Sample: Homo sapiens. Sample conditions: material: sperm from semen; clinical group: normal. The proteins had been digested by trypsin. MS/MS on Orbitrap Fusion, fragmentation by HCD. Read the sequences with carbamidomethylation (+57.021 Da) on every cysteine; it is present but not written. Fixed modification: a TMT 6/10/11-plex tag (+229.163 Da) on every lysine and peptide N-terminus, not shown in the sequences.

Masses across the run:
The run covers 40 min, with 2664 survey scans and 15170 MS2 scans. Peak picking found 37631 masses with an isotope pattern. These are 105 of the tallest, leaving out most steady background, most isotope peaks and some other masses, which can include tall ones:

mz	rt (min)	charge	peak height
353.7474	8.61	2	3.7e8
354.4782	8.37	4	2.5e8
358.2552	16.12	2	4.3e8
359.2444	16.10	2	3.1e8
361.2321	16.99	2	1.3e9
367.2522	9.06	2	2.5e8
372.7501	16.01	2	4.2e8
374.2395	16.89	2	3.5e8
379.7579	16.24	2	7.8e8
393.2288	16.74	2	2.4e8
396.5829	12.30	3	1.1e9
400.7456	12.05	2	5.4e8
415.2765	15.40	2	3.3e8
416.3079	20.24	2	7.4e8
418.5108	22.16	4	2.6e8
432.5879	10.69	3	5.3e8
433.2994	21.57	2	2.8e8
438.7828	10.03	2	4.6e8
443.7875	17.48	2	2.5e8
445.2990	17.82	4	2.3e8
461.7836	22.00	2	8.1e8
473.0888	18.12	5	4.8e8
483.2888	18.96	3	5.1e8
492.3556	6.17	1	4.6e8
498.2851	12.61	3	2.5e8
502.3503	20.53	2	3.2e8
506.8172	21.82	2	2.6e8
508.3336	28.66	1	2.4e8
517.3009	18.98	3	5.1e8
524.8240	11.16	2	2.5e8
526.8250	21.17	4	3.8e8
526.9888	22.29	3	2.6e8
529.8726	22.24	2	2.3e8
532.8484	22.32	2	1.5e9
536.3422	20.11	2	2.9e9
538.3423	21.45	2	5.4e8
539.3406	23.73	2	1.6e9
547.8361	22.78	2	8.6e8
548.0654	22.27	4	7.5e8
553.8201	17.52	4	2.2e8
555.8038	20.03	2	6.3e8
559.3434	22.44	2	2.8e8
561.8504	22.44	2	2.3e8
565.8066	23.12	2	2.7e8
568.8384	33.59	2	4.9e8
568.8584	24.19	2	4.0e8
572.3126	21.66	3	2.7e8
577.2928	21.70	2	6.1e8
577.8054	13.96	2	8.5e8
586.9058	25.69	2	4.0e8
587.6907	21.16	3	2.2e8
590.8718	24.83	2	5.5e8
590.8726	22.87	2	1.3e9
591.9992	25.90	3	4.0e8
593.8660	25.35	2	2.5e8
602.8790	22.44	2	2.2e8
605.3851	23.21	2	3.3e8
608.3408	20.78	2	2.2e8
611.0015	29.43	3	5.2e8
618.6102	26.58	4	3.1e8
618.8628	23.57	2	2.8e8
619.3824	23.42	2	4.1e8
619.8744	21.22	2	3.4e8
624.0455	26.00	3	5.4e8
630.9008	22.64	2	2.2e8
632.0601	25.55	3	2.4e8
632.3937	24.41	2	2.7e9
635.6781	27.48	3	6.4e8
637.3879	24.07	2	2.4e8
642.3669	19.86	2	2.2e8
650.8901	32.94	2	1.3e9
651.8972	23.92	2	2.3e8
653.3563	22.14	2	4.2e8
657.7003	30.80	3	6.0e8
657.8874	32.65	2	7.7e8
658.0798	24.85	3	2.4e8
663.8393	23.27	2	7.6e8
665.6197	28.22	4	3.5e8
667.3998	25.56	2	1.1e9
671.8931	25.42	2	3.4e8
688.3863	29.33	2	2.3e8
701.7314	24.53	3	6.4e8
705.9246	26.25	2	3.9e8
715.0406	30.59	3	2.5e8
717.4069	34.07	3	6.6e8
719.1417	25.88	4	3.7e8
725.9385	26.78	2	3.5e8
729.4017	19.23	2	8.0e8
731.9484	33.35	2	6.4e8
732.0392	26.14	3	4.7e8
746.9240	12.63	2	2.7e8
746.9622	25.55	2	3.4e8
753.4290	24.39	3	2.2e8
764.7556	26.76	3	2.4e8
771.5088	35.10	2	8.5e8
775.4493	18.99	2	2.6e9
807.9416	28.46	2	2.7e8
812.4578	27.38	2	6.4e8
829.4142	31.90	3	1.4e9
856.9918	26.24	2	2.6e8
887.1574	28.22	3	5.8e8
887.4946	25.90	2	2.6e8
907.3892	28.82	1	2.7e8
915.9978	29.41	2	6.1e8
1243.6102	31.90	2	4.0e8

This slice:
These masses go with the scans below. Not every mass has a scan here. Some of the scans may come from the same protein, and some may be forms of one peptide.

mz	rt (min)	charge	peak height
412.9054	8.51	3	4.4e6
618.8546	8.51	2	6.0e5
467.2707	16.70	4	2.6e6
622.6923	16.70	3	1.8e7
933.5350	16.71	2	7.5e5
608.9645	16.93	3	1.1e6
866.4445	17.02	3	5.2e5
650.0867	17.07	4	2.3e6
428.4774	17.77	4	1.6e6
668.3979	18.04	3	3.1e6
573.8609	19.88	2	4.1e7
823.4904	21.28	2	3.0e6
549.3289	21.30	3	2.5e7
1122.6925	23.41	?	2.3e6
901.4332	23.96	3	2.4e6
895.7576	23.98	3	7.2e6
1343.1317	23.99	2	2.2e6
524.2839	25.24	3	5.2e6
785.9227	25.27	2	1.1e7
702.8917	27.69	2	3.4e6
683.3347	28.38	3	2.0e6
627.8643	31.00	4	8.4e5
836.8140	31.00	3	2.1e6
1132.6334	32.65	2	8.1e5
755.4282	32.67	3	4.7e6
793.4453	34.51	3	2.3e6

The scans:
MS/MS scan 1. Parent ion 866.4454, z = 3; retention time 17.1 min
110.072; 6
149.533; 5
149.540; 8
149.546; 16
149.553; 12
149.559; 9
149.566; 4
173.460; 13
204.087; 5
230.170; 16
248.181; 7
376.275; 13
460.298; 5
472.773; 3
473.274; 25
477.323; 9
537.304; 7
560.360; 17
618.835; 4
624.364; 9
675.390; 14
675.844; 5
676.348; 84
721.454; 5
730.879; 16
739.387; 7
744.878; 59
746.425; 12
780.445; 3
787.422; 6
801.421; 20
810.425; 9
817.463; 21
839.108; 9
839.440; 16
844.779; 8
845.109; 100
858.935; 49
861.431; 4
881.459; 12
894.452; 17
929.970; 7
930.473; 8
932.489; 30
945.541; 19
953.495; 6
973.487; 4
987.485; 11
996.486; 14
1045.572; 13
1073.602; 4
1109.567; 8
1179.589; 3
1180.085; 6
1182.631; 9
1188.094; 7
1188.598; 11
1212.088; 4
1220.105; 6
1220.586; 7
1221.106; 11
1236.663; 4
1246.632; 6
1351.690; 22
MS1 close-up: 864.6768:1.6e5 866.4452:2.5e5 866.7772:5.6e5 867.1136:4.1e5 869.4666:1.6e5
Peak labels: y_1 +K = 376.28; y_2 +T = 477.32; y_3 +M[Oxidation] = 624.36; y_4 +D = 739.39; y_5 +A = 810.43; y_6 +A = 881.46; y_7 +D = 996.49; y_8 +L = 1109.57; y_9 +H = 1246.63; b_4 = 945.54; b_4++ = 473.27; b_5 +Q = 1073.60; b_5++ = 537.30; b_6 +Y = 1236.66; b_6++ = 618.84; b_7 +D = 1351.69; b_7++ = 676.35; b_8++ +H = 744.88; b_9++ +L = 801.42; b_10++ +D = 858.94; b_11++ +A = 894.45; b_12++ +A = 929.97; b_13++ +D = 987.49; y_2-NH3 = 460.30; y_3-CH4SO = 560.36; y_4-CH4SO = 675.39; y_5-CH4SO = 746.43; y_6-CH4SO = 817.46; y_7-CH4SO = 932.49; y_8-CH4SO = 1045.57; y_9-CH4SO = 1182.63; prec-CH4SO+++ = 845.11; immonium H = 110.07; cleaved tag = 230.17; b_12++ iso1 = 930.47
Possible identities:
  NKEDQYDHLDAADM[Oxidation]TK (secure)
Protein: Heat shock 70 kDa protein 4 (HSPA4, P34932)

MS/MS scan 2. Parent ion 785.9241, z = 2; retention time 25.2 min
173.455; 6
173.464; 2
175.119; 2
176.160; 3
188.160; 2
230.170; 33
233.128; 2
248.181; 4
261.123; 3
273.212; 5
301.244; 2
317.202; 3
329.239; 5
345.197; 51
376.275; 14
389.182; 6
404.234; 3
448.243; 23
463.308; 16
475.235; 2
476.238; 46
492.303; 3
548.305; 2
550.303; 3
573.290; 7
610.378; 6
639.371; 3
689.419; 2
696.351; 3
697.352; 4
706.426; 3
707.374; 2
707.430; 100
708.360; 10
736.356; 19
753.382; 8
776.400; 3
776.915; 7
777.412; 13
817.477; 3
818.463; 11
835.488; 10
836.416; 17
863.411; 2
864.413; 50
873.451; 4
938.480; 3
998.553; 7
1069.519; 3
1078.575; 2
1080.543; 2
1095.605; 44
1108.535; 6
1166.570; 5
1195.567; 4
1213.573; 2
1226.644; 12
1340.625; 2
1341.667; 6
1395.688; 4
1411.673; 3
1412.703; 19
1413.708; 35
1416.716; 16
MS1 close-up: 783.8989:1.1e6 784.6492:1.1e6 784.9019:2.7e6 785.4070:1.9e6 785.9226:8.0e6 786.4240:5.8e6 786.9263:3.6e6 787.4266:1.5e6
Peak labels: y_1 +K = 376.28; y_2 +S = 463.31; y_3 +F = 610.38; y_4 +P = 707.43; y_5 +Q = 835.49; y_6 +Y = 998.55; y_7 +P = 1095.61; y_7++ = 548.31; y_8 +M = 1226.64; b_1 +D = 345.20; b_2 +M = 476.24; b_3 +P = 573.29; b_4 +Y = 736.36; b_5 +Q = 864.41; b_7 +PF = 1108.54; b_8 +S = 1195.57; y_4-H2O = 689.42; y_5-H2O = 817.48; y_5-NH3 = 818.46; y_7-NH3 = 1078.58; a_1 = 317.20; a_2 = 448.24; a_4 = 708.36; a_5 = 836.42; a_7 = 1080.54; prec-H2O++ = 776.92; prec-NH3++ = 777.41; int(PY-CO) = 233.13; int(PY) = 261.12; int(PYQ) = 389.18; cleaved tag = 230.17
Possible identities:
  DMPYQPFSK (secure)
Protein: Eukaryotic translation initiation factor 3 subunit D (EIF3D, O15371)

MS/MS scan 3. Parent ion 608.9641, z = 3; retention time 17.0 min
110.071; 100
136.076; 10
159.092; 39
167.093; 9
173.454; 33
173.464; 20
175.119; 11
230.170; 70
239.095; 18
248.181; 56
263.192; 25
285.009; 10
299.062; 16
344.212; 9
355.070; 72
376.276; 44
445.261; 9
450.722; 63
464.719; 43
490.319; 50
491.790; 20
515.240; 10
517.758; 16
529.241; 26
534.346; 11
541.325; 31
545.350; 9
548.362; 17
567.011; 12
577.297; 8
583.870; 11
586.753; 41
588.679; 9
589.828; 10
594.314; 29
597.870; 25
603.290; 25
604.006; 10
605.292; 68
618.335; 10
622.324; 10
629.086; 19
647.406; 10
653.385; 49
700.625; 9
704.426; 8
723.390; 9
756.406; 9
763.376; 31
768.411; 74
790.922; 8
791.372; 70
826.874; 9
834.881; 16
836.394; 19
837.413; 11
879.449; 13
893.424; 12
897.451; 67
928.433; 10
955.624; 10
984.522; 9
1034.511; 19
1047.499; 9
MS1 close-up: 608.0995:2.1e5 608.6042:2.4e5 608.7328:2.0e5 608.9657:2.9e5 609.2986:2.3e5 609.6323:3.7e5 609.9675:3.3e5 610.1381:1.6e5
Peak labels: y_1 +K = 376.28; y_2 +N = 490.32; y_3 +Y = 653.39; y_4 +D = 768.41; y_5 +E = 897.45; y_6 +H = 1034.51; y_6++ = 517.76; b_1 +N = 344.21; b_2 +T = 445.26; b_3 +C = 605.29; b_4 +W = 791.37; b_5 +H = 928.43; b_5++ = 464.72; b_6++ +E = 529.24; b_7++ +D = 586.75; y_5-H2O = 879.45; a_3 = 577.30; a_4 = 763.38; prec-NH3+++ = 603.29; immonium H = 110.07; immonium Y = 136.08; immonium W = 159.09; cleaved tag = 230.17
Possible identities:
  NTCWHEDYNK (secure)
Protein: Dynein axonemal heavy chain 2 (DNAH2, Q9P225)

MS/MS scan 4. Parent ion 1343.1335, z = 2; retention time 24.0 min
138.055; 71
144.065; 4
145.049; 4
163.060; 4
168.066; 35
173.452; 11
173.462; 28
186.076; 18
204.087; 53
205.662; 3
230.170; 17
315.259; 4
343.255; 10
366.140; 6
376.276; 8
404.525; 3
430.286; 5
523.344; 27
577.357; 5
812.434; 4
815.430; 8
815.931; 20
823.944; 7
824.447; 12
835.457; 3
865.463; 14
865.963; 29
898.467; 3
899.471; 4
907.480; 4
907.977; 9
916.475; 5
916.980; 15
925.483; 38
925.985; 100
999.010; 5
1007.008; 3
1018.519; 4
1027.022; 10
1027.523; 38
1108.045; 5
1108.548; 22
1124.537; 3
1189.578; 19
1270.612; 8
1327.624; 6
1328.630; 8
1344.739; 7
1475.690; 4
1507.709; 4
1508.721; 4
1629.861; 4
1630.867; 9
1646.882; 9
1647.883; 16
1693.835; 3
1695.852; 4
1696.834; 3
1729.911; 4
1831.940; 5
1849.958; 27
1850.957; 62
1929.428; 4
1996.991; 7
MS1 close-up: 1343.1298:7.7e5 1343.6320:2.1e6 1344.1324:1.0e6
Peak labels: y_1 +K = 376.28; y_2 +F = 523.34; y_5 +SSD = 812.43; b_1 +L = 343.26; b_2 +S = 430.29; b_3 +F = 577.36; b_6 +GSN = 835.46; b_9 +SSD = 1124.54; a_1 = 315.26; HexNAc fragment = 138.06; HexNAc fragment = 144.07; HexNAc-2H2O = 168.07; HexNAc-H2O = 186.08; HexNAc = 204.09; HexHexNAc = 366.14; Y0++ = 823.94; Y1++ = 925.48; Y2++ = 1027.02; Y3++ = 1108.05; Y0 = 1646.88; Y1 = 1849.96; cleaved tag = 230.17; Y0++ iso1 = 824.45; Y0 iso1 = 1647.88
Possible identities:
  LSFGSNSSDFK with an N-glycan of about 1038 Da, composition not settled (probable)
Protein: Beta-galactosidase-1-like protein (GLB1L, Q6UWU2)

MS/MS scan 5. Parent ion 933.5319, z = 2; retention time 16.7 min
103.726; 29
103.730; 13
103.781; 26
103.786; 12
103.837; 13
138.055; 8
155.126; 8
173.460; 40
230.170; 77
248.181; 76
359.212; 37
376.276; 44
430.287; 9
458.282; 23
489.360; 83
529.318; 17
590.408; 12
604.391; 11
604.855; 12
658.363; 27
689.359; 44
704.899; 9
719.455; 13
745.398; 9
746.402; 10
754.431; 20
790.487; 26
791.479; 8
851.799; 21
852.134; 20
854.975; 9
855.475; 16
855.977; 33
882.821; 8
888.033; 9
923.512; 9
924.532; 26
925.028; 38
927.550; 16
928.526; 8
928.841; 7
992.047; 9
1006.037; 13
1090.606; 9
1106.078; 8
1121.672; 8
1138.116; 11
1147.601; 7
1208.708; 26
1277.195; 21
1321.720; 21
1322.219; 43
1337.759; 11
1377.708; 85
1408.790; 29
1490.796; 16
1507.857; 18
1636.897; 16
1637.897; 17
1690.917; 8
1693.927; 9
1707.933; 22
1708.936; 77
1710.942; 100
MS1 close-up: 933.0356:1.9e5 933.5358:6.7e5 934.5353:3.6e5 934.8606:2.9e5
Peak labels: y_1 +K = 376.28; y_2 +I = 489.36; y_3 +D = 604.39; y_5 +CK = 1121.67; y_6 +S = 1208.71; y_6++ = 604.86; y_7 +E = 1337.76; y_8 +A = 1408.79; y_8++ = 704.90; y_9 +V = 1507.86; y_9++ = 754.43; b_1 +E = 359.21; b_2 +V = 458.28; b_3 +A = 529.32; b_4 +E = 658.36; b_5 +S = 745.40; b_8 +CKD = 1377.71; b_8++ = 689.36; b_9 +I = 1490.80; a_2 = 430.29; prec-H2O++ = 924.53; prec-NH3++ = 925.03; int(CKDI) = 746.40; cleaved tag = 230.17
Possible identities:
  EVAESCKDIK (secure)
Protein: Isocitrate dehydrogenase [NAD] subunit alpha, mitochondrial (IDH3A, P50213)

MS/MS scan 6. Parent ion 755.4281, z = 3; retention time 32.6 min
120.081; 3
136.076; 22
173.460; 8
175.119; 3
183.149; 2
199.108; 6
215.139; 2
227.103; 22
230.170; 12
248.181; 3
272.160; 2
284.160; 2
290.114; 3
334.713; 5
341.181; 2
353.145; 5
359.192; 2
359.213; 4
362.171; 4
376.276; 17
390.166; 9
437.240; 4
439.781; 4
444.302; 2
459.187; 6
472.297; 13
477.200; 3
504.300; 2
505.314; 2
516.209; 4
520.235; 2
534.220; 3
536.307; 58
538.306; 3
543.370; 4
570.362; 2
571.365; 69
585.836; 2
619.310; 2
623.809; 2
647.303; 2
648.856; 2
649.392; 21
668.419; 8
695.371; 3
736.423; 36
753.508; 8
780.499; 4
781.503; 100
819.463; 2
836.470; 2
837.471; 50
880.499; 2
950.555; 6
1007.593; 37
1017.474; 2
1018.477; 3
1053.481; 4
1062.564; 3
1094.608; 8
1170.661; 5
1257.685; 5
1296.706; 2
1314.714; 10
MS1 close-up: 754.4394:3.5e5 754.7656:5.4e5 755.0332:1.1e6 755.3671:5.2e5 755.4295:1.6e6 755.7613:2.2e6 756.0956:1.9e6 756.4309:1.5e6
Peak labels: y_1 +K = 376.28; y_2 +C = 536.31; y_3 +L = 649.39; y_4 +S = 736.42; y_5 +T = 837.47; y_6 +I = 950.56; y_8 +SG = 1094.61; b_1 +E = 359.21; b_2 +L = 472.30; b_3 +V = 571.37; b_4 +P = 668.42; b_5 +L = 781.50; b_7 +PE = 1007.59; b_8 +Y = 1170.66; b_9 +S = 1257.69; b_10 +G = 1314.71; y_5-H2O = 819.46; b_10-H2O = 1296.71; a_2 = 444.30; a_3 = 543.37; a_5 = 753.51; int(PE-CO) = 199.11; int(IT) = 215.14; int(PE) = 227.10; int(GIT) = 272.16; int(SGIT) = 359.19; int(PEY) = 390.17; int(PLPE) = 437.24; int(PEYS) = 477.20; int(PEYSG) = 534.22; int(PEYSGI) = 647.30; immonium Y = 136.08; cleaved tag = 230.17
Possible identities:
  ELVPLPEYSGITSLCK (secure)
Protein: Dynein axonemal heavy chain 2 (DNAH2, Q9P225)

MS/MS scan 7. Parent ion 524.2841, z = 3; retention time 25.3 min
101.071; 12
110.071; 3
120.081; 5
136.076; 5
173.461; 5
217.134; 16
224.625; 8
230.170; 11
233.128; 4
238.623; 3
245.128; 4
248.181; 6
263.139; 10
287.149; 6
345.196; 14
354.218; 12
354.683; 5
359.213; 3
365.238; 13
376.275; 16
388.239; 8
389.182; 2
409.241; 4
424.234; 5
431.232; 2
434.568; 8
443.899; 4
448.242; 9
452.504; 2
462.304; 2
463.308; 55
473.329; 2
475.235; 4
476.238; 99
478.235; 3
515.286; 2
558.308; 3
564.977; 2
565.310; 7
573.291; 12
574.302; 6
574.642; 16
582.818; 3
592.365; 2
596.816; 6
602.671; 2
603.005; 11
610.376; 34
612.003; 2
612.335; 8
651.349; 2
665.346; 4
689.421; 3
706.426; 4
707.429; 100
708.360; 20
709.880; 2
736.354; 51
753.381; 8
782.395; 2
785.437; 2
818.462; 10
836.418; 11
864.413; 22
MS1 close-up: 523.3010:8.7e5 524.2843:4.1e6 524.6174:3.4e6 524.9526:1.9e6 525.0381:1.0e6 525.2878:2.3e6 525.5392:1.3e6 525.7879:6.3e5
Same neutral mass as scan 2, in a different charge state and at about the same time. The peaks in common include that scan's b_2, b_3, b_4, b_5, y_1, y_2, y_3 and y_4.
Peak labels: y_1 +K = 376.28; y_2 +S = 463.31; y_3 +F = 610.38; y_4 +P = 707.43; y_4++ = 354.22; b_1 +D = 345.20; b_2 +M = 476.24; b_3 +P = 573.29; b_4 +Y = 736.35; b_5 +Q = 864.41; y_3-H2O = 592.37; y_4-H2O = 689.42; y_5-NH3 = 818.46; y_5-H2O++ = 409.24; a_2 = 448.24; a_4 = 708.36; a_5 = 836.42; int(PF-CO) = 217.13; int(PF) = 245.13; int(PYQ) = 389.18; immonium Q = 101.07; immonium F = 120.08; immonium Y = 136.08; cleaved tag = 230.17
Possible identities:
  DMPYQPFSK (secure)
Protein: Eukaryotic translation initiation factor 3 subunit D (EIF3D, O15371)

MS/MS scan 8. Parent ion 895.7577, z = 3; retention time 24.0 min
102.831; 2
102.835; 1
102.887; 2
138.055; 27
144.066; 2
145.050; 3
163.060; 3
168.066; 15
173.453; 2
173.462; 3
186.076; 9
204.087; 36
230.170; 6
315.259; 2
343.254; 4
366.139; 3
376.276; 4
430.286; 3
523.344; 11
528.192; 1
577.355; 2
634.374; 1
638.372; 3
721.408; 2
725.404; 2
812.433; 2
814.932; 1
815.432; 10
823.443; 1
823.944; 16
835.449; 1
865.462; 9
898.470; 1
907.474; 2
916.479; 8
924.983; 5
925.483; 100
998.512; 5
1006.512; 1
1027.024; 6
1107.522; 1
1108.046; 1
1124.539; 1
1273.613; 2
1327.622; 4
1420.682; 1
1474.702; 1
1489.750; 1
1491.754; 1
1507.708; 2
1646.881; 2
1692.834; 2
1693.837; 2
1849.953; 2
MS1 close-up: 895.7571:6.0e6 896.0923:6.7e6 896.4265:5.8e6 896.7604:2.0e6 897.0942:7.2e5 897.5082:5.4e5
Peak labels: y_1 +K = 376.28; y_2 +F = 523.34; y_3 +D = 638.37; y_4 +S = 725.40; y_5 +S = 812.43; b_1 +L = 343.25; b_2 +S = 430.29; b_3 +F = 577.36; b_4 +G = 634.37; b_5 +S = 721.41; b_6 +N = 835.45; b_9 +SSD = 1124.54; b_9-NH3 = 1107.52; a_1 = 315.26; HexNAc fragment = 138.06; HexNAc fragment = 144.07; HexNAc-2H2O = 168.07; HexNAc-H2O = 186.08; HexNAc = 204.09; HexHexNAc = 366.14; Hex2HexNAc = 528.19; Y0++ = 823.94; Y1++ = 925.48; Y1+Fuc++ = 998.51; Y2++ = 1027.02; Y3++ = 1108.05; Y0 = 1646.88; Y1 = 1849.95; cleaved tag = 230.17
Possible identities:
  LSFGSN[Glycan:HexNAc2Hex3Fuc1]SSDFK (probable)
Protein: Beta-galactosidase-1-like protein (GLB1L, Q6UWU2)

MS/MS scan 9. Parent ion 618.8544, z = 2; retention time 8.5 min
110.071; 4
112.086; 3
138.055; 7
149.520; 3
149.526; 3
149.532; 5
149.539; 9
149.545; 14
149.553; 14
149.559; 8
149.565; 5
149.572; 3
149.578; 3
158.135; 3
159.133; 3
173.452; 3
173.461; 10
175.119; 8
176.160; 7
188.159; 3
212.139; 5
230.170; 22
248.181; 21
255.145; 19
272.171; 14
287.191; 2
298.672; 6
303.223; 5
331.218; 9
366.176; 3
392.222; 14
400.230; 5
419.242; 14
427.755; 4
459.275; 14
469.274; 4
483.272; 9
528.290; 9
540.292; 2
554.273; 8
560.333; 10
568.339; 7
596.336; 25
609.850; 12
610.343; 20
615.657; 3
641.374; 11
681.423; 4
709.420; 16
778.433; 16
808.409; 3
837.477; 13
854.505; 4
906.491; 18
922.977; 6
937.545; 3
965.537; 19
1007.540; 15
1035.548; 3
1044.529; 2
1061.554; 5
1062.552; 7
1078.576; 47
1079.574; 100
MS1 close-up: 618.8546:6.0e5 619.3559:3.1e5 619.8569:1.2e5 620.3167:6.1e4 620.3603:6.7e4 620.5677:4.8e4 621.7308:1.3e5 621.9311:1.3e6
Peak labels: y_1 +R = 175.12; y_2 +P = 272.17; y_3 +Q = 400.23; y_4 +Q = 528.29; y_5 +I = 641.37; y_6 +H = 778.43; y_7 +Q = 906.49; b_1 +T = 331.22; b_2 +Q = 459.28; b_3 +H = 596.34; b_4 +I = 709.42; b_5 +Q = 837.48; b_5++ = 419.24; b_6 +Q = 965.54; b_6++ = 483.27; y_2-NH3 = 255.15; a_1 = 303.22; a_3 = 568.34; a_4 = 681.42; a_6 = 937.55; prec-H2O++ = 609.85; prec-NH3++ = 610.34; immonium H = 110.07; immonium R-NH3 = 112.09; cleaved tag = 230.17
Possible identities:
  TQHIQQPR (secure)
Protein: Death-associated protein 1 (DAP, P51397)

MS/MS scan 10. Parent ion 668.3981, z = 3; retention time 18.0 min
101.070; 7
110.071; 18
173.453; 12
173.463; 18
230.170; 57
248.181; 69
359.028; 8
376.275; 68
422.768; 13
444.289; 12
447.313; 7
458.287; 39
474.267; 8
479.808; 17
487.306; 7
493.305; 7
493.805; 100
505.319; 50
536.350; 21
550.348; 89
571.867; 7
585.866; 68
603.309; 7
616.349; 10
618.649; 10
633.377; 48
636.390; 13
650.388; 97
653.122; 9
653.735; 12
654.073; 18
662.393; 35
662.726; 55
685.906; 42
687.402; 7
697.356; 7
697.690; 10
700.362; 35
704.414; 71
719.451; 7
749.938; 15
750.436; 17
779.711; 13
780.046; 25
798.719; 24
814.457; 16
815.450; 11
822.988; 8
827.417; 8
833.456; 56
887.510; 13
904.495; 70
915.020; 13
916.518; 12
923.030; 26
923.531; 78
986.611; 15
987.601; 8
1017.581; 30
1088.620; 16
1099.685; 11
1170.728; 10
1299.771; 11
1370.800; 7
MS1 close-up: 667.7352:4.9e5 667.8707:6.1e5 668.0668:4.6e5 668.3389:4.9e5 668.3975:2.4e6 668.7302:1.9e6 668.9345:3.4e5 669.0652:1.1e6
Peak labels: y_1 +K = 376.28; y_2 +E = 505.32; y_3 +Q = 633.38; y_4 +A = 704.41; y_5 +E = 833.46; y_6 +A = 904.50; y_7 +L = 1017.58; y_8 +A = 1088.62; y_11++ +KQA = 822.99; b_3++ +EKQ = 422.77; b_4++ +A = 458.29; b_5 +A = 986.61; b_5++ = 493.81; b_6 +L = 1099.69; b_6++ = 550.35; b_7 +A = 1170.73; b_7++ = 585.87; b_8 +E = 1299.77; b_8++ = 650.39; b_9 +A = 1370.80; b_9++ = 685.91; b_10++ +Q = 749.94; b_11++ +E = 814.46; y_2-H2O = 487.31; y_3-NH3 = 616.35; y_5-H2O = 815.45; prec-H2O+++ = 662.39; prec-NH3+++ = 662.73; immonium Q = 101.07; cleaved tag = 230.17; b_10++ iso1 = 750.44
Possible identities:
  EKQAALAEAQEK (secure)
Protein: Dynein axonemal heavy chain 2 (DNAH2, Q9P225)

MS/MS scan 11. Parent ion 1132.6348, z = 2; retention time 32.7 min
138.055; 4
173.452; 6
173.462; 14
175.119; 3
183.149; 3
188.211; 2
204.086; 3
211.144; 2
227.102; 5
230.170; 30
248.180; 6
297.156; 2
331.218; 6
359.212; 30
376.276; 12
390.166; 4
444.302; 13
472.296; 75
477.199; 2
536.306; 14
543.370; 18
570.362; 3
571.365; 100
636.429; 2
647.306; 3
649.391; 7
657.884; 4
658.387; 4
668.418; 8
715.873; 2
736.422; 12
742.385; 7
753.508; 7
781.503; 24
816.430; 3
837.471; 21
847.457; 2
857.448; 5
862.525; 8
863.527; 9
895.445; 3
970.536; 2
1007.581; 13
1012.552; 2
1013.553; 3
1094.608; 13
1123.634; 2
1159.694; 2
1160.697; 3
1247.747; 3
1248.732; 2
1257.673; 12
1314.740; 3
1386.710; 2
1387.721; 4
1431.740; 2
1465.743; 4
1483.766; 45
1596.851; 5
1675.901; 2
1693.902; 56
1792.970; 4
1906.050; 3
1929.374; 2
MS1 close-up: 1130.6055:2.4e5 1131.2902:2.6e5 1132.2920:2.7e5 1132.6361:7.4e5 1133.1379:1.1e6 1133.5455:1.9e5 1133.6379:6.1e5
The same neutral mass as scan 6, at another charge and at about the same time. Recurring here: that scan's b_4, b_5, y_1, y_2, y_3, y_4, y_5 and y_8.
Peak labels: y_1 +K = 376.28; y_2 +C = 536.31; y_3 +L = 649.39; y_4 +S = 736.42; y_5 +T = 837.47; y_8 +SGI = 1094.61; y_10 +EY = 1386.71; y_11 +P = 1483.77; y_11++ = 742.39; y_12 +L = 1596.85; y_13 +P = 1693.90; y_13++ = 847.46; y_14 +V = 1792.97; y_15 +L = 1906.05; b_1 +E = 359.21; b_2 +L = 472.30; b_3 +V = 571.37; b_4 +P = 668.42; b_5 +L = 781.50; y_11-H2O = 1465.74; y_13-H2O = 1675.90; a_1 = 331.22; a_2 = 444.30; a_3 = 543.37; a_5 = 753.51; prec-H2O++ = 1123.63; int(PL-CO) = 183.15; int(PL) = 211.14; int(PE) = 227.10; int(PEY) = 390.17; int(PEYS) = 477.20; int(PEYSGI) = 647.31; cleaved tag = 230.17; y_10 iso1 = 1387.72
Possible identities:
  ELVPLPEYSGITSLCK (secure)
Protein: Dynein axonemal heavy chain 2 (DNAH2, Q9P225)

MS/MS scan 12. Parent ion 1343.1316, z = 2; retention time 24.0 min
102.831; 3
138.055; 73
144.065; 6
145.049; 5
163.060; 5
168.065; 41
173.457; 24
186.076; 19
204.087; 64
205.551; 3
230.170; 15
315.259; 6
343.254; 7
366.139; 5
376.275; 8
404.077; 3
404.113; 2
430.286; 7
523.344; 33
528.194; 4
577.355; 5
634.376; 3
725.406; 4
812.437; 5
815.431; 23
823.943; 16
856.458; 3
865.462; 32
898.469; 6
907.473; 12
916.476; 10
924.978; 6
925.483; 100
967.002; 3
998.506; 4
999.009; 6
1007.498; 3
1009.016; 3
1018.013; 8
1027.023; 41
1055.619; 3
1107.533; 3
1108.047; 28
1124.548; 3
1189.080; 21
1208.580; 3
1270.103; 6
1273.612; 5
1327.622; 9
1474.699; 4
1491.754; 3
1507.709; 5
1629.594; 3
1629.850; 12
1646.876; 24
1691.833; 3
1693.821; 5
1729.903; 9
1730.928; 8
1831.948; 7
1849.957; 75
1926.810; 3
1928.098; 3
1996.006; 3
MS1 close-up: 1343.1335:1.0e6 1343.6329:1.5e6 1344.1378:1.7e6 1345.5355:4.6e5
Peak labels: y_1 +K = 376.28; y_2 +F = 523.34; y_4 +SD = 725.41; y_5 +S = 812.44; b_1 +L = 343.25; b_2 +S = 430.29; b_3 +F = 577.36; b_4 +G = 634.38; b_9 = 1124.55; a_1 = 315.26; HexNAc fragment = 138.06; HexNAc fragment = 144.07; HexNAc-2H2O = 168.07; HexNAc-H2O = 186.08; HexNAc = 204.09; HexHexNAc = 366.14; Hex2HexNAc = 528.19; Y0++ = 823.94; Y1++ = 925.48; Y1+Fuc++ = 998.51; Y2++ = 1027.02; Y3++ = 1108.05; Y4++ = 1189.08; Y5++ = 1270.10; Y0 = 1646.88; Y1 = 1849.96; Y1+Fuc = 1996.01; cleaved tag = 230.17; Y1+Fuc++ iso1 = 999.01
Possible identities:
  LSFGSN[Glycan:HexNAc2Hex3Fuc1]SSDFK (probable)
Protein: Beta-galactosidase-1-like protein (GLB1L, Q6UWU2)

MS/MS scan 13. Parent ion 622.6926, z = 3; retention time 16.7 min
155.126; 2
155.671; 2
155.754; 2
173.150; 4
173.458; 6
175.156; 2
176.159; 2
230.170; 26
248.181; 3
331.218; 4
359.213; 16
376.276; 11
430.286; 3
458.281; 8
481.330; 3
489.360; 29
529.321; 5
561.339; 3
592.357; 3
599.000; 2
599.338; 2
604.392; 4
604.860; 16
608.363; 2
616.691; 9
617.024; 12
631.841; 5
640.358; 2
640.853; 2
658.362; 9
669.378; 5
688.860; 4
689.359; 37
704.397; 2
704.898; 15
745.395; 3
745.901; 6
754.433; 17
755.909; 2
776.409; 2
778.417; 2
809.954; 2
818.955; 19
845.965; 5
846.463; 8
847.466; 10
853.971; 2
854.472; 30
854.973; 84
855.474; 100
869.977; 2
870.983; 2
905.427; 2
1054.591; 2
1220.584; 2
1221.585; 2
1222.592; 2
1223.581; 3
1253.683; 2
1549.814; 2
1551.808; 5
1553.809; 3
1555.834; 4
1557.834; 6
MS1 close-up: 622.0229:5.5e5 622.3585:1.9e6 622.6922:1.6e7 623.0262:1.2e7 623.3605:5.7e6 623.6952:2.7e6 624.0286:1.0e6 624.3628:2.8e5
The same neutral mass as scan 5, at another charge and at about the same time. Shared peaks include that scan's b_5, b_8++, y_1, y_2, y_3, y_6++, y_8++ and y_9++.
Peak labels: y_1 +K = 376.28; y_2 +I = 489.36; y_3 +D = 604.39; y_4++ +K = 481.33; y_5++ +C = 561.34; y_6++ +S = 604.86; y_7++ +E = 669.38; y_8++ +A = 704.90; y_9++ +V = 754.43; b_1 +E = 359.21; b_2 +V = 458.28; b_3 +A = 529.32; b_4 +E = 658.36; b_5 +S = 745.40; b_6 +C = 905.43; b_7++ +K = 631.84; b_8++ +D = 689.36; b_9++ +I = 745.90; b_4-H2O = 640.36; a_1 = 331.22; a_2 = 430.29; prec-H2O+++ = 616.69; prec-NH3+++ = 617.02; cleaved tag = 230.17
Possible identities:
  EVAESCKDIK (secure)
Protein: Isocitrate dehydrogenase [NAD] subunit alpha, mitochondrial (IDH3A, P50213)

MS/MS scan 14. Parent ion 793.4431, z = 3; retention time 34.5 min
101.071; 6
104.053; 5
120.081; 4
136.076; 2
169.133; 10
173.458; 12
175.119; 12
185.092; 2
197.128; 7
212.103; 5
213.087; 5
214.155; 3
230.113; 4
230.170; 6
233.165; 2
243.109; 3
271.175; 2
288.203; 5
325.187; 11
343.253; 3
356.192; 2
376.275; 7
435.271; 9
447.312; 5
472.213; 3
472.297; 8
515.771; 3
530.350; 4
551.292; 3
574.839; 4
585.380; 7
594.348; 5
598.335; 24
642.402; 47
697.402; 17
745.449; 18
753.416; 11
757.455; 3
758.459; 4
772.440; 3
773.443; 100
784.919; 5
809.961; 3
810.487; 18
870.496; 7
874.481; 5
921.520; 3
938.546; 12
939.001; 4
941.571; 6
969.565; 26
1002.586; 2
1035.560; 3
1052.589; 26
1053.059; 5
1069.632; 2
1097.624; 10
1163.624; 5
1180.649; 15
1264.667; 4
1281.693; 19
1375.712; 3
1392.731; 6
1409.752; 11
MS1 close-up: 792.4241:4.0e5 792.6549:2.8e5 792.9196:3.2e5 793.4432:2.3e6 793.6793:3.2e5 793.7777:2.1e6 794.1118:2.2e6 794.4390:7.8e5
Peak labels: y_1 +R = 175.12; y_2 +I = 288.20; y_3 +F = 435.27; y_4 +Y = 598.34; y_5 +V = 697.40; y_6 +L = 810.49; y_7 +Q = 938.55; y_8 +N = 1052.59; y_9 +Q = 1180.65; y_10 +T = 1281.69; y_11 +Q = 1409.75; b_1 +L = 343.25; b_2 +E = 472.30; b_3 +L = 585.38; b_4 +G = 642.40; b_5 +M = 773.44; b_6 +P = 870.50; b_7 +V = 969.57; b_8 +Q = 1097.62; y_2-NH3 = 271.18; y_7-NH3 = 921.52; y_8-NH3 = 1035.56; y_9-NH3 = 1163.62; y_10-NH3 = 1264.67; y_11-NH3 = 1392.73; a_5 = 745.45; a_7 = 941.57; a_8 = 1069.63; int(PV-CO) = 169.13; int(PV) = 197.13; int(QT-H2O) = 212.10; int(QT) = 230.11; int(QN) = 243.11; int(PVQ) = 325.19; int(NQL) = 356.19; int(QTQN) = 472.21; immonium Q = 101.07; immonium M = 104.05; immonium F = 120.08; immonium Y = 136.08; cleaved tag = 230.17
Possible identities:
  LELGMPVQTQNQLVYFIR (secure)
Protein: Dynein axonemal heavy chain 2 (DNAH2, Q9P225)

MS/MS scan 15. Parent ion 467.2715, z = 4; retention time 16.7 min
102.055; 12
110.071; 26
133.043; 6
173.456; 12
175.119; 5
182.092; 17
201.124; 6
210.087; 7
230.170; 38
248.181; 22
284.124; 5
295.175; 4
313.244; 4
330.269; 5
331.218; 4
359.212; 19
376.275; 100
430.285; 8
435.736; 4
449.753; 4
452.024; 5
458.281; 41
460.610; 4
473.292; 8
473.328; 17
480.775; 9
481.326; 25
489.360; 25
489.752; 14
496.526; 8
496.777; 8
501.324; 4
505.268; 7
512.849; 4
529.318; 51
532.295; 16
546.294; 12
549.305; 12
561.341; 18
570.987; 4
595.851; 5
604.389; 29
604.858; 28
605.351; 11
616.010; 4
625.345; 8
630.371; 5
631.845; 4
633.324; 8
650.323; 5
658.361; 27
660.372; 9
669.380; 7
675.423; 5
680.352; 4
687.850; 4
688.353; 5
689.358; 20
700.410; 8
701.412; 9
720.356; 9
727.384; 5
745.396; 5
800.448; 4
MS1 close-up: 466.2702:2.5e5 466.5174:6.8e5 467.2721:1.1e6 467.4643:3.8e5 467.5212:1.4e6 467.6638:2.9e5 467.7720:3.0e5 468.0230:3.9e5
Same neutral mass as scan 13, in a different charge state and at about the same time. Shared peaks include that scan's b_8++, y_1, y_2, y_3, y_4++, y_5++, y_6++ and y_7++.
Peak labels: y_1 +K = 376.28; y_2 +I = 489.36; y_3 +D = 604.39; y_4++ +K = 481.33; y_5++ +C = 561.34; y_6++ +S = 604.86; y_7++ +E = 669.38; b_1 +E = 359.21; b_2 +V = 458.28; b_3 +A = 529.32; b_4 +E = 658.36; b_5 +S = 745.40; b_7++ +CK = 631.85; b_8++ +D = 689.36; y_6-H2O++ = 595.85; y_7-H2O++ = 660.37; b_5-H2O = 727.38; b_8-H2O++ = 680.35; a_1 = 331.22; a_2 = 430.29; a_3 = 501.32; int(KD) = 473.29; int(CKD) = 633.32; int(SCKD) = 720.36; immonium E = 102.06; immonium C(cam) = 133.04; cleaved tag = 230.17
Possible identities:
  EVAESCKDIK (secure)
Protein: Isocitrate dehydrogenase [NAD] subunit alpha, mitochondrial (IDH3A, P50213)

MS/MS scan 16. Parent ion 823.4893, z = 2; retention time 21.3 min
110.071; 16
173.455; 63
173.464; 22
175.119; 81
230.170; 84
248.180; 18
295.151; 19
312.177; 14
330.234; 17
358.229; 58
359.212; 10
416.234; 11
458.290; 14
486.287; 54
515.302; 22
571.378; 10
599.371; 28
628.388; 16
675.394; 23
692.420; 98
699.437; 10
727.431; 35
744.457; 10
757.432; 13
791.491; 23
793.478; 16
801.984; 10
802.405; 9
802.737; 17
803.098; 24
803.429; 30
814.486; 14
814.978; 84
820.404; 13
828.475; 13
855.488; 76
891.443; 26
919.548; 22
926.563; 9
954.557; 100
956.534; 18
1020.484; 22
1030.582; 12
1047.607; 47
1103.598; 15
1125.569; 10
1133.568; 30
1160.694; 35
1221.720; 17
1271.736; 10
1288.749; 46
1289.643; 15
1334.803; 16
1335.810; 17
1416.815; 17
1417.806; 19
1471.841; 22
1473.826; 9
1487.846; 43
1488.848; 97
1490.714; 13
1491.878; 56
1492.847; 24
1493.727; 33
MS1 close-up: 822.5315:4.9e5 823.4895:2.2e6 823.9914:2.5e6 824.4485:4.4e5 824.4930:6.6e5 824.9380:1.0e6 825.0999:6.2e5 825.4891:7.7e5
Peak labels: y_1 +R = 175.12; y_2 +H = 312.18; y_6 = 692.42; y_7 +V = 791.49; y_8 +Q = 919.55; y_9 +Q = 1047.61; y_10 +L = 1160.69; y_11 +Q = 1288.75; b_1 +Q = 358.23; b_2 +Q = 486.29; b_3 +L = 599.37; b_4 +Q = 727.43; b_5 +Q = 855.49; b_6 +V = 954.56; b_9 +PGL = 1221.72; b_10 +L = 1334.80; y_2-NH3 = 295.15; y_6-NH3 = 675.39; y_9-NH3 = 1030.58; a_1 = 330.23; a_2 = 458.29; a_3 = 571.38; a_4 = 699.44; a_6 = 926.56; prec-H2O++ = 814.49; prec-NH3++ = 814.98; immonium H = 110.07; cleaved tag = 230.17; b_10 iso1 = 1335.81
Possible identities:
  QQLQQVPGLLHR (secure)
Protein: Tubulin--tyrosine ligase-like protein 12 (TTLL12, Q14166)

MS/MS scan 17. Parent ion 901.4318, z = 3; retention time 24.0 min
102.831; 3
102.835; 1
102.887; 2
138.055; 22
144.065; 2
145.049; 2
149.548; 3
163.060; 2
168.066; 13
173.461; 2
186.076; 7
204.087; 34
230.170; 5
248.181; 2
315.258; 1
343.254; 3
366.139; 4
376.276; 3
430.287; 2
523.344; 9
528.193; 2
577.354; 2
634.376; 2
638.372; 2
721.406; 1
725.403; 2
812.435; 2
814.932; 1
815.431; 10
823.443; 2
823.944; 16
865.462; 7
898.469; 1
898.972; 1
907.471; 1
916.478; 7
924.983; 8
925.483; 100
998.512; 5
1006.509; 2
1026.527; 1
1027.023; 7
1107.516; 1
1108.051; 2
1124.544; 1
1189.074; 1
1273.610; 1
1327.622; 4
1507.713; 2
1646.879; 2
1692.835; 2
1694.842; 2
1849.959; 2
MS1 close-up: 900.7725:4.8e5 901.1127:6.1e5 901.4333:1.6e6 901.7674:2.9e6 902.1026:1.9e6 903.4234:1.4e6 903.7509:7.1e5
Peak labels: y_1 +K = 376.28; y_2 +F = 523.34; y_3 +D = 638.37; y_4 +S = 725.40; y_5 +S = 812.44; b_1 +L = 343.25; b_2 +S = 430.29; b_3 +F = 577.35; b_4 +G = 634.38; b_5 +S = 721.41; b_9 = 1124.54; b_9-NH3 = 1107.52; a_1 = 315.26; HexNAc fragment = 138.06; HexNAc fragment = 144.07; HexNAc-2H2O = 168.07; HexNAc-H2O = 186.08; HexNAc = 204.09; HexHexNAc = 366.14; Hex2HexNAc = 528.19; Y0++ = 823.94; Y1++ = 925.48; Y2++ = 1027.02; Y3++ = 1108.05; Y4++ = 1189.07; Y0 = 1646.88; Y1 = 1849.96; cleaved tag = 230.17
Possible identities:
  LSFGSNSSDFK with an N-glycan of about 1054 Da, composition not settled, taking the precursor as the M+1 isotope peak (probable)
Protein: Beta-galactosidase-1-like protein (GLB1L, Q6UWU2)

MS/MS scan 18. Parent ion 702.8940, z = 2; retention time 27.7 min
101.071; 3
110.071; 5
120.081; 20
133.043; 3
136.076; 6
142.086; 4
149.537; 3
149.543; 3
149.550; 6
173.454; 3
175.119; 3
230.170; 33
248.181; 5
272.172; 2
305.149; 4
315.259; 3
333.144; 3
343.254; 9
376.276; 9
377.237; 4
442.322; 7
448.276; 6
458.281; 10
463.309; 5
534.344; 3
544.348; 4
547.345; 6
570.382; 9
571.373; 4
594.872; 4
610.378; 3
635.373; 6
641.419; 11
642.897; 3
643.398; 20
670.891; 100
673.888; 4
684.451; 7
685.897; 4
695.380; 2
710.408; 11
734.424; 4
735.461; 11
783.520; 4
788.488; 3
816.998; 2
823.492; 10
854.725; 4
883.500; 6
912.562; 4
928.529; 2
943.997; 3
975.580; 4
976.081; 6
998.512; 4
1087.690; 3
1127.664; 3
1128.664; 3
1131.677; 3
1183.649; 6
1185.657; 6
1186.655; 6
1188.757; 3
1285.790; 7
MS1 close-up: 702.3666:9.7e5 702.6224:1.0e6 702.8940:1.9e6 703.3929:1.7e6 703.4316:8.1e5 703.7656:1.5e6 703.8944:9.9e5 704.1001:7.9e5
Peak labels: y_1 +R = 175.12; b_1 +L = 343.25; b_2 +D = 458.28; b_3 +I = 571.37; b_4 +L = 684.45; b_5 +V = 783.52; b_6 +E = 912.56; y_8-CH4SO = 883.50; a_1 = 315.26; prec-CH4SO++ = 670.89; cleaved tag = 230.17
Possible identities:
  LDILVENM[Oxidation]GR (favoured)
  LDLLVENM[Oxidation]GR (outside chance)
Protein: Beta-galactosidase-1-like protein (GLB1L, Q6UWU2) (or a close relative)
Probable second peptide in the scan: FAVYLPPKAETGK [z=3] - y_1 = 376.28; b_2 = 448.28; y_3 = 534.34; b_3 = 547.35; b_4 = 710.41; y_5 = 734.42; b_5 = 823.49; y_8 = 1285.79

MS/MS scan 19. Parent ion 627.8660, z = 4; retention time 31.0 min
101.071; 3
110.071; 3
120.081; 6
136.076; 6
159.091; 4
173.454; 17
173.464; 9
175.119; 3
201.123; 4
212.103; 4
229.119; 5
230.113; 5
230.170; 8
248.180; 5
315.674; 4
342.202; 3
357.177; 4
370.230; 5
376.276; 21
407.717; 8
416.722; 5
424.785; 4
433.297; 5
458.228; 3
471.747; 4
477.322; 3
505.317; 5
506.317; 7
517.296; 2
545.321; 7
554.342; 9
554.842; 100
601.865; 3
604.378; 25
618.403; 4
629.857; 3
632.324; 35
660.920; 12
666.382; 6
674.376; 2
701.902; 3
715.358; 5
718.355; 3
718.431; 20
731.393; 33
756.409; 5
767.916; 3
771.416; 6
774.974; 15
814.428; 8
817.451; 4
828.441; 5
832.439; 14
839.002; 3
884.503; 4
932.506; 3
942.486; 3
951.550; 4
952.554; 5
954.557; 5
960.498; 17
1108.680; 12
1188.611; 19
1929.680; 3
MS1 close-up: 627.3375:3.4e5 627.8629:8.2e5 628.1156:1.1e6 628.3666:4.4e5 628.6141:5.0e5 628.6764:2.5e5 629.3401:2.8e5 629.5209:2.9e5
Peak labels: y_1 +K = 376.28; y_3++ +KD = 424.79; y_4++ +Y = 506.32; y_5 +P = 1108.68; y_5++ = 554.84; y_5+++ = 370.23; y_6++ +V = 604.38; y_7++ +I = 660.92; y_8++ +D = 718.43; y_9++ +L = 774.97; y_10++ +Q = 839.00; b_2 +TW = 517.30; b_3 +D = 632.32; b_4 +V = 731.39; b_5 +T = 832.44; b_6 +Q = 960.50; b_8 +LD = 1188.61; b_5-H2O = 814.43; b_6-H2O = 942.49; a_6 = 932.51; int(VT) = 201.12; int(TQ-H2O) = 212.10; int(LD) = 229.12; int(TQ) = 230.11; int(LDI) = 342.20; int(QLD) = 357.18; int(TQLD) = 458.23; immonium Q = 101.07; immonium Y = 136.08; immonium W = 159.09; cleaved tag = 230.17
Possible identities:
  TWDVTQLDIVPYKDK (secure)
Protein: Dynein axonemal heavy chain 2 (DNAH2, Q9P225)

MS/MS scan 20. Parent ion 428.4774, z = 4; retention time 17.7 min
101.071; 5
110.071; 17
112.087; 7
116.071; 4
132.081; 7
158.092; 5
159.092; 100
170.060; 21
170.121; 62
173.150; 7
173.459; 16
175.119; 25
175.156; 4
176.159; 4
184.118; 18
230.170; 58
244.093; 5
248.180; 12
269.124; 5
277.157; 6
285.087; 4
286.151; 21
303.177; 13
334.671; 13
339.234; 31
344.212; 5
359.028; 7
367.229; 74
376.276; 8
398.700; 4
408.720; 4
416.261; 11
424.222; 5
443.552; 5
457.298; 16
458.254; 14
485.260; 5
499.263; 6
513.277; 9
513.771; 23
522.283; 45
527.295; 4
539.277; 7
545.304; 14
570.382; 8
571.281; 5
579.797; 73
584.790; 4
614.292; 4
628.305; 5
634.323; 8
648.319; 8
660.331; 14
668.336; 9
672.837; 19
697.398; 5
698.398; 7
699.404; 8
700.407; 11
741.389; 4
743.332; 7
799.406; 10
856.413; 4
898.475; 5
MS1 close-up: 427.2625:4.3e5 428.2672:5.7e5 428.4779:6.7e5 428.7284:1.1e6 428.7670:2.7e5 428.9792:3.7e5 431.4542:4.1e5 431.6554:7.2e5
Peak labels: y_1 +R = 175.12; y_2 +Q = 303.18; y_3 +I = 416.26; y_4 +E = 545.30; y_5 +D = 660.33; y_6++ +R = 408.72; y_7++ +V = 458.25; y_8++ +Q = 522.28; y_9++ +D = 579.80; y_10++ +W = 672.84; b_1 +H = 367.23; b_1++ = 184.12; b_2++ +W = 277.16; b_3 +D = 668.34; b_3++ = 334.67; b_4++ +Q = 398.70; b_8++ = 648.32; y_1-NH3 = 158.09; y_2-NH3 = 286.15; y_4-H2O = 527.30; y_6-NH3 = 799.41; y_7-NH3 = 898.48; y_8-H2O++ = 513.28; y_8-NH3++ = 513.77; y_9-NH3++ = 571.28; a_1 = 339.23; prec-NH3++++ = 424.22; int(DQ) = 244.09; int(DQVR) = 499.26; immonium Q = 101.07; immonium H = 110.07; immonium R-NH3 = 112.09; immonium W = 159.09; cleaved tag = 230.17
Possible identities:
  HWDQVRDEIQR (secure)
Protein: Dynein axonemal heavy chain 2 (DNAH2, Q9P225)

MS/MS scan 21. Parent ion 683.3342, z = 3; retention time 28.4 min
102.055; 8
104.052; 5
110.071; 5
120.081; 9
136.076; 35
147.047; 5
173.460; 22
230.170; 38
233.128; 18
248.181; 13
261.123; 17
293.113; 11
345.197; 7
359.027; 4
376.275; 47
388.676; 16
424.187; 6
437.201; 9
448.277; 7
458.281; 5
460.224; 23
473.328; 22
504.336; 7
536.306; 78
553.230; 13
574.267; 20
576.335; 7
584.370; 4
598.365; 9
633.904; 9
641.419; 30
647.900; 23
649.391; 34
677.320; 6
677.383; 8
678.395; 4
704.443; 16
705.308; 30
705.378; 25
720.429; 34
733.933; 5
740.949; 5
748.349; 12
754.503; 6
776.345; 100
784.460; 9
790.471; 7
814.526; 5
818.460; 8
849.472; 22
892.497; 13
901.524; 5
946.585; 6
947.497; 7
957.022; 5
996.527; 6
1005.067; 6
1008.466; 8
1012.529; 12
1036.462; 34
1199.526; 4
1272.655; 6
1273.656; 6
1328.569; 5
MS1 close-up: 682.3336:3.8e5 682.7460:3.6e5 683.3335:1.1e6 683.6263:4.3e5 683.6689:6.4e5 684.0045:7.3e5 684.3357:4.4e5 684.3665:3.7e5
Peak labels: y_1 +K = 376.28; y_2 +C = 536.31; y_3 +L = 649.39; y_4 +A = 720.43; y_5 +E = 849.47; y_6 +Y = 1012.53; y_8 +PY = 1272.66; b_1 +D = 345.20; b_2 +N[Deamidated] = 460.22; b_3 +N = 574.27; b_4 +M = 705.31; b_5 +A = 776.35; b_7 +PY = 1036.46; b_8 +Y = 1199.53; b_9 +E = 1328.57; a_5 = 748.35; a_7 = 1008.47; int(PY-CO) = 233.13; int(PY) = 261.12; int(YE) = 293.11; int(PYY) = 424.19; int(PYYE) = 553.23; immonium E = 102.06; immonium M = 104.05; immonium Y = 136.08; cleaved tag = 230.17; y_8 iso1 = 1273.66
Possible identities:
  DN[Deamidated]NMAPYYEALCK (probable)
Protein: 26S proteasome non-ATPase regulatory subunit 6 (PSMD6, Q15008)

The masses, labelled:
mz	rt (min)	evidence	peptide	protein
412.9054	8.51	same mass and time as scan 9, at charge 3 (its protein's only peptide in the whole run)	TQHIQQPR	DAP (rests on one peptide)
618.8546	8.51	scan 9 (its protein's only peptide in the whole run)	TQHIQQPR	DAP (rests on one peptide)
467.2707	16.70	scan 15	EVAESCKDIK	IDH3A
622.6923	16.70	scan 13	EVAESCKDIK	IDH3A
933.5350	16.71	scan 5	EVAESCKDIK	IDH3A
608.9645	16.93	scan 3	NTCWHEDYNK	DNAH2
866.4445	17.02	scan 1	NKEDQYDHLDAADM[Oxidation]TK	HSPA4
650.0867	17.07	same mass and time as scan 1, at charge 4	NKEDQYDHLDAADM[Oxidation]TK	HSPA4
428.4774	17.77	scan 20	HWDQVRDEIQR	DNAH2
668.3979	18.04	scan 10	EKQAALAEAQEK	DNAH2
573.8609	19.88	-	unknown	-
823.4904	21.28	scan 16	QQLQQVPGLLHR	TTLL12
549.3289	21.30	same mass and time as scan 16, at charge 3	QQLQQVPGLLHR	TTLL12
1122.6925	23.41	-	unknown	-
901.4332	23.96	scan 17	LSFGSNSSDFK carrying about 1054 Da of N-glycan of unsettled composition, taking the precursor as the M+1 isotope peak	GLB1L
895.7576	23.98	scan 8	LSFGSN[Glycan:HexNAc2Hex3Fuc1]SSDFK	GLB1L
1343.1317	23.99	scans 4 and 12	LSFGSNSSDFK carrying about 1038 Da of N-glycan of unsettled composition	GLB1L
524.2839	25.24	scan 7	DMPYQPFSK	EIF3D
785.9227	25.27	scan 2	DMPYQPFSK	EIF3D
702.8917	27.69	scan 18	LDILVENM[Oxidation]GR (I or L uncertain)	GLB1L (or a close relative)
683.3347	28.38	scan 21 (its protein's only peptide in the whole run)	DN[Deamidated]NMAPYYEALCK	PSMD6 (rests on one peptide)
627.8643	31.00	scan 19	TWDVTQLDIVPYKDK	DNAH2
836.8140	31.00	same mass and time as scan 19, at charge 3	TWDVTQLDIVPYKDK	DNAH2
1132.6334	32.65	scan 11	ELVPLPEYSGITSLCK	DNAH2
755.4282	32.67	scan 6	ELVPLPEYSGITSLCK	DNAH2
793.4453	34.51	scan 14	LELGMPVQTQNQLVYFIR	DNAH2

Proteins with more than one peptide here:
- Scans 3, 6, 10, 11, 14, 19 and 20: 6 peptides of Dynein axonemal heavy chain 2 (DNAH2, Q9P225). These scans cover residues 126-143, 450-459, 1315-1325, 1374-1388, 2274-2289 and 3229-3240 of its 4427 residues.
- Scans 4, 8, 12, 17 and 18: 2 peptides of Beta-galactosidase-1-like protein (GLB1L, Q6UWU2). These scans cover residues 471-491 of its 654 residues. 1 of the peptides could also come from a close relative.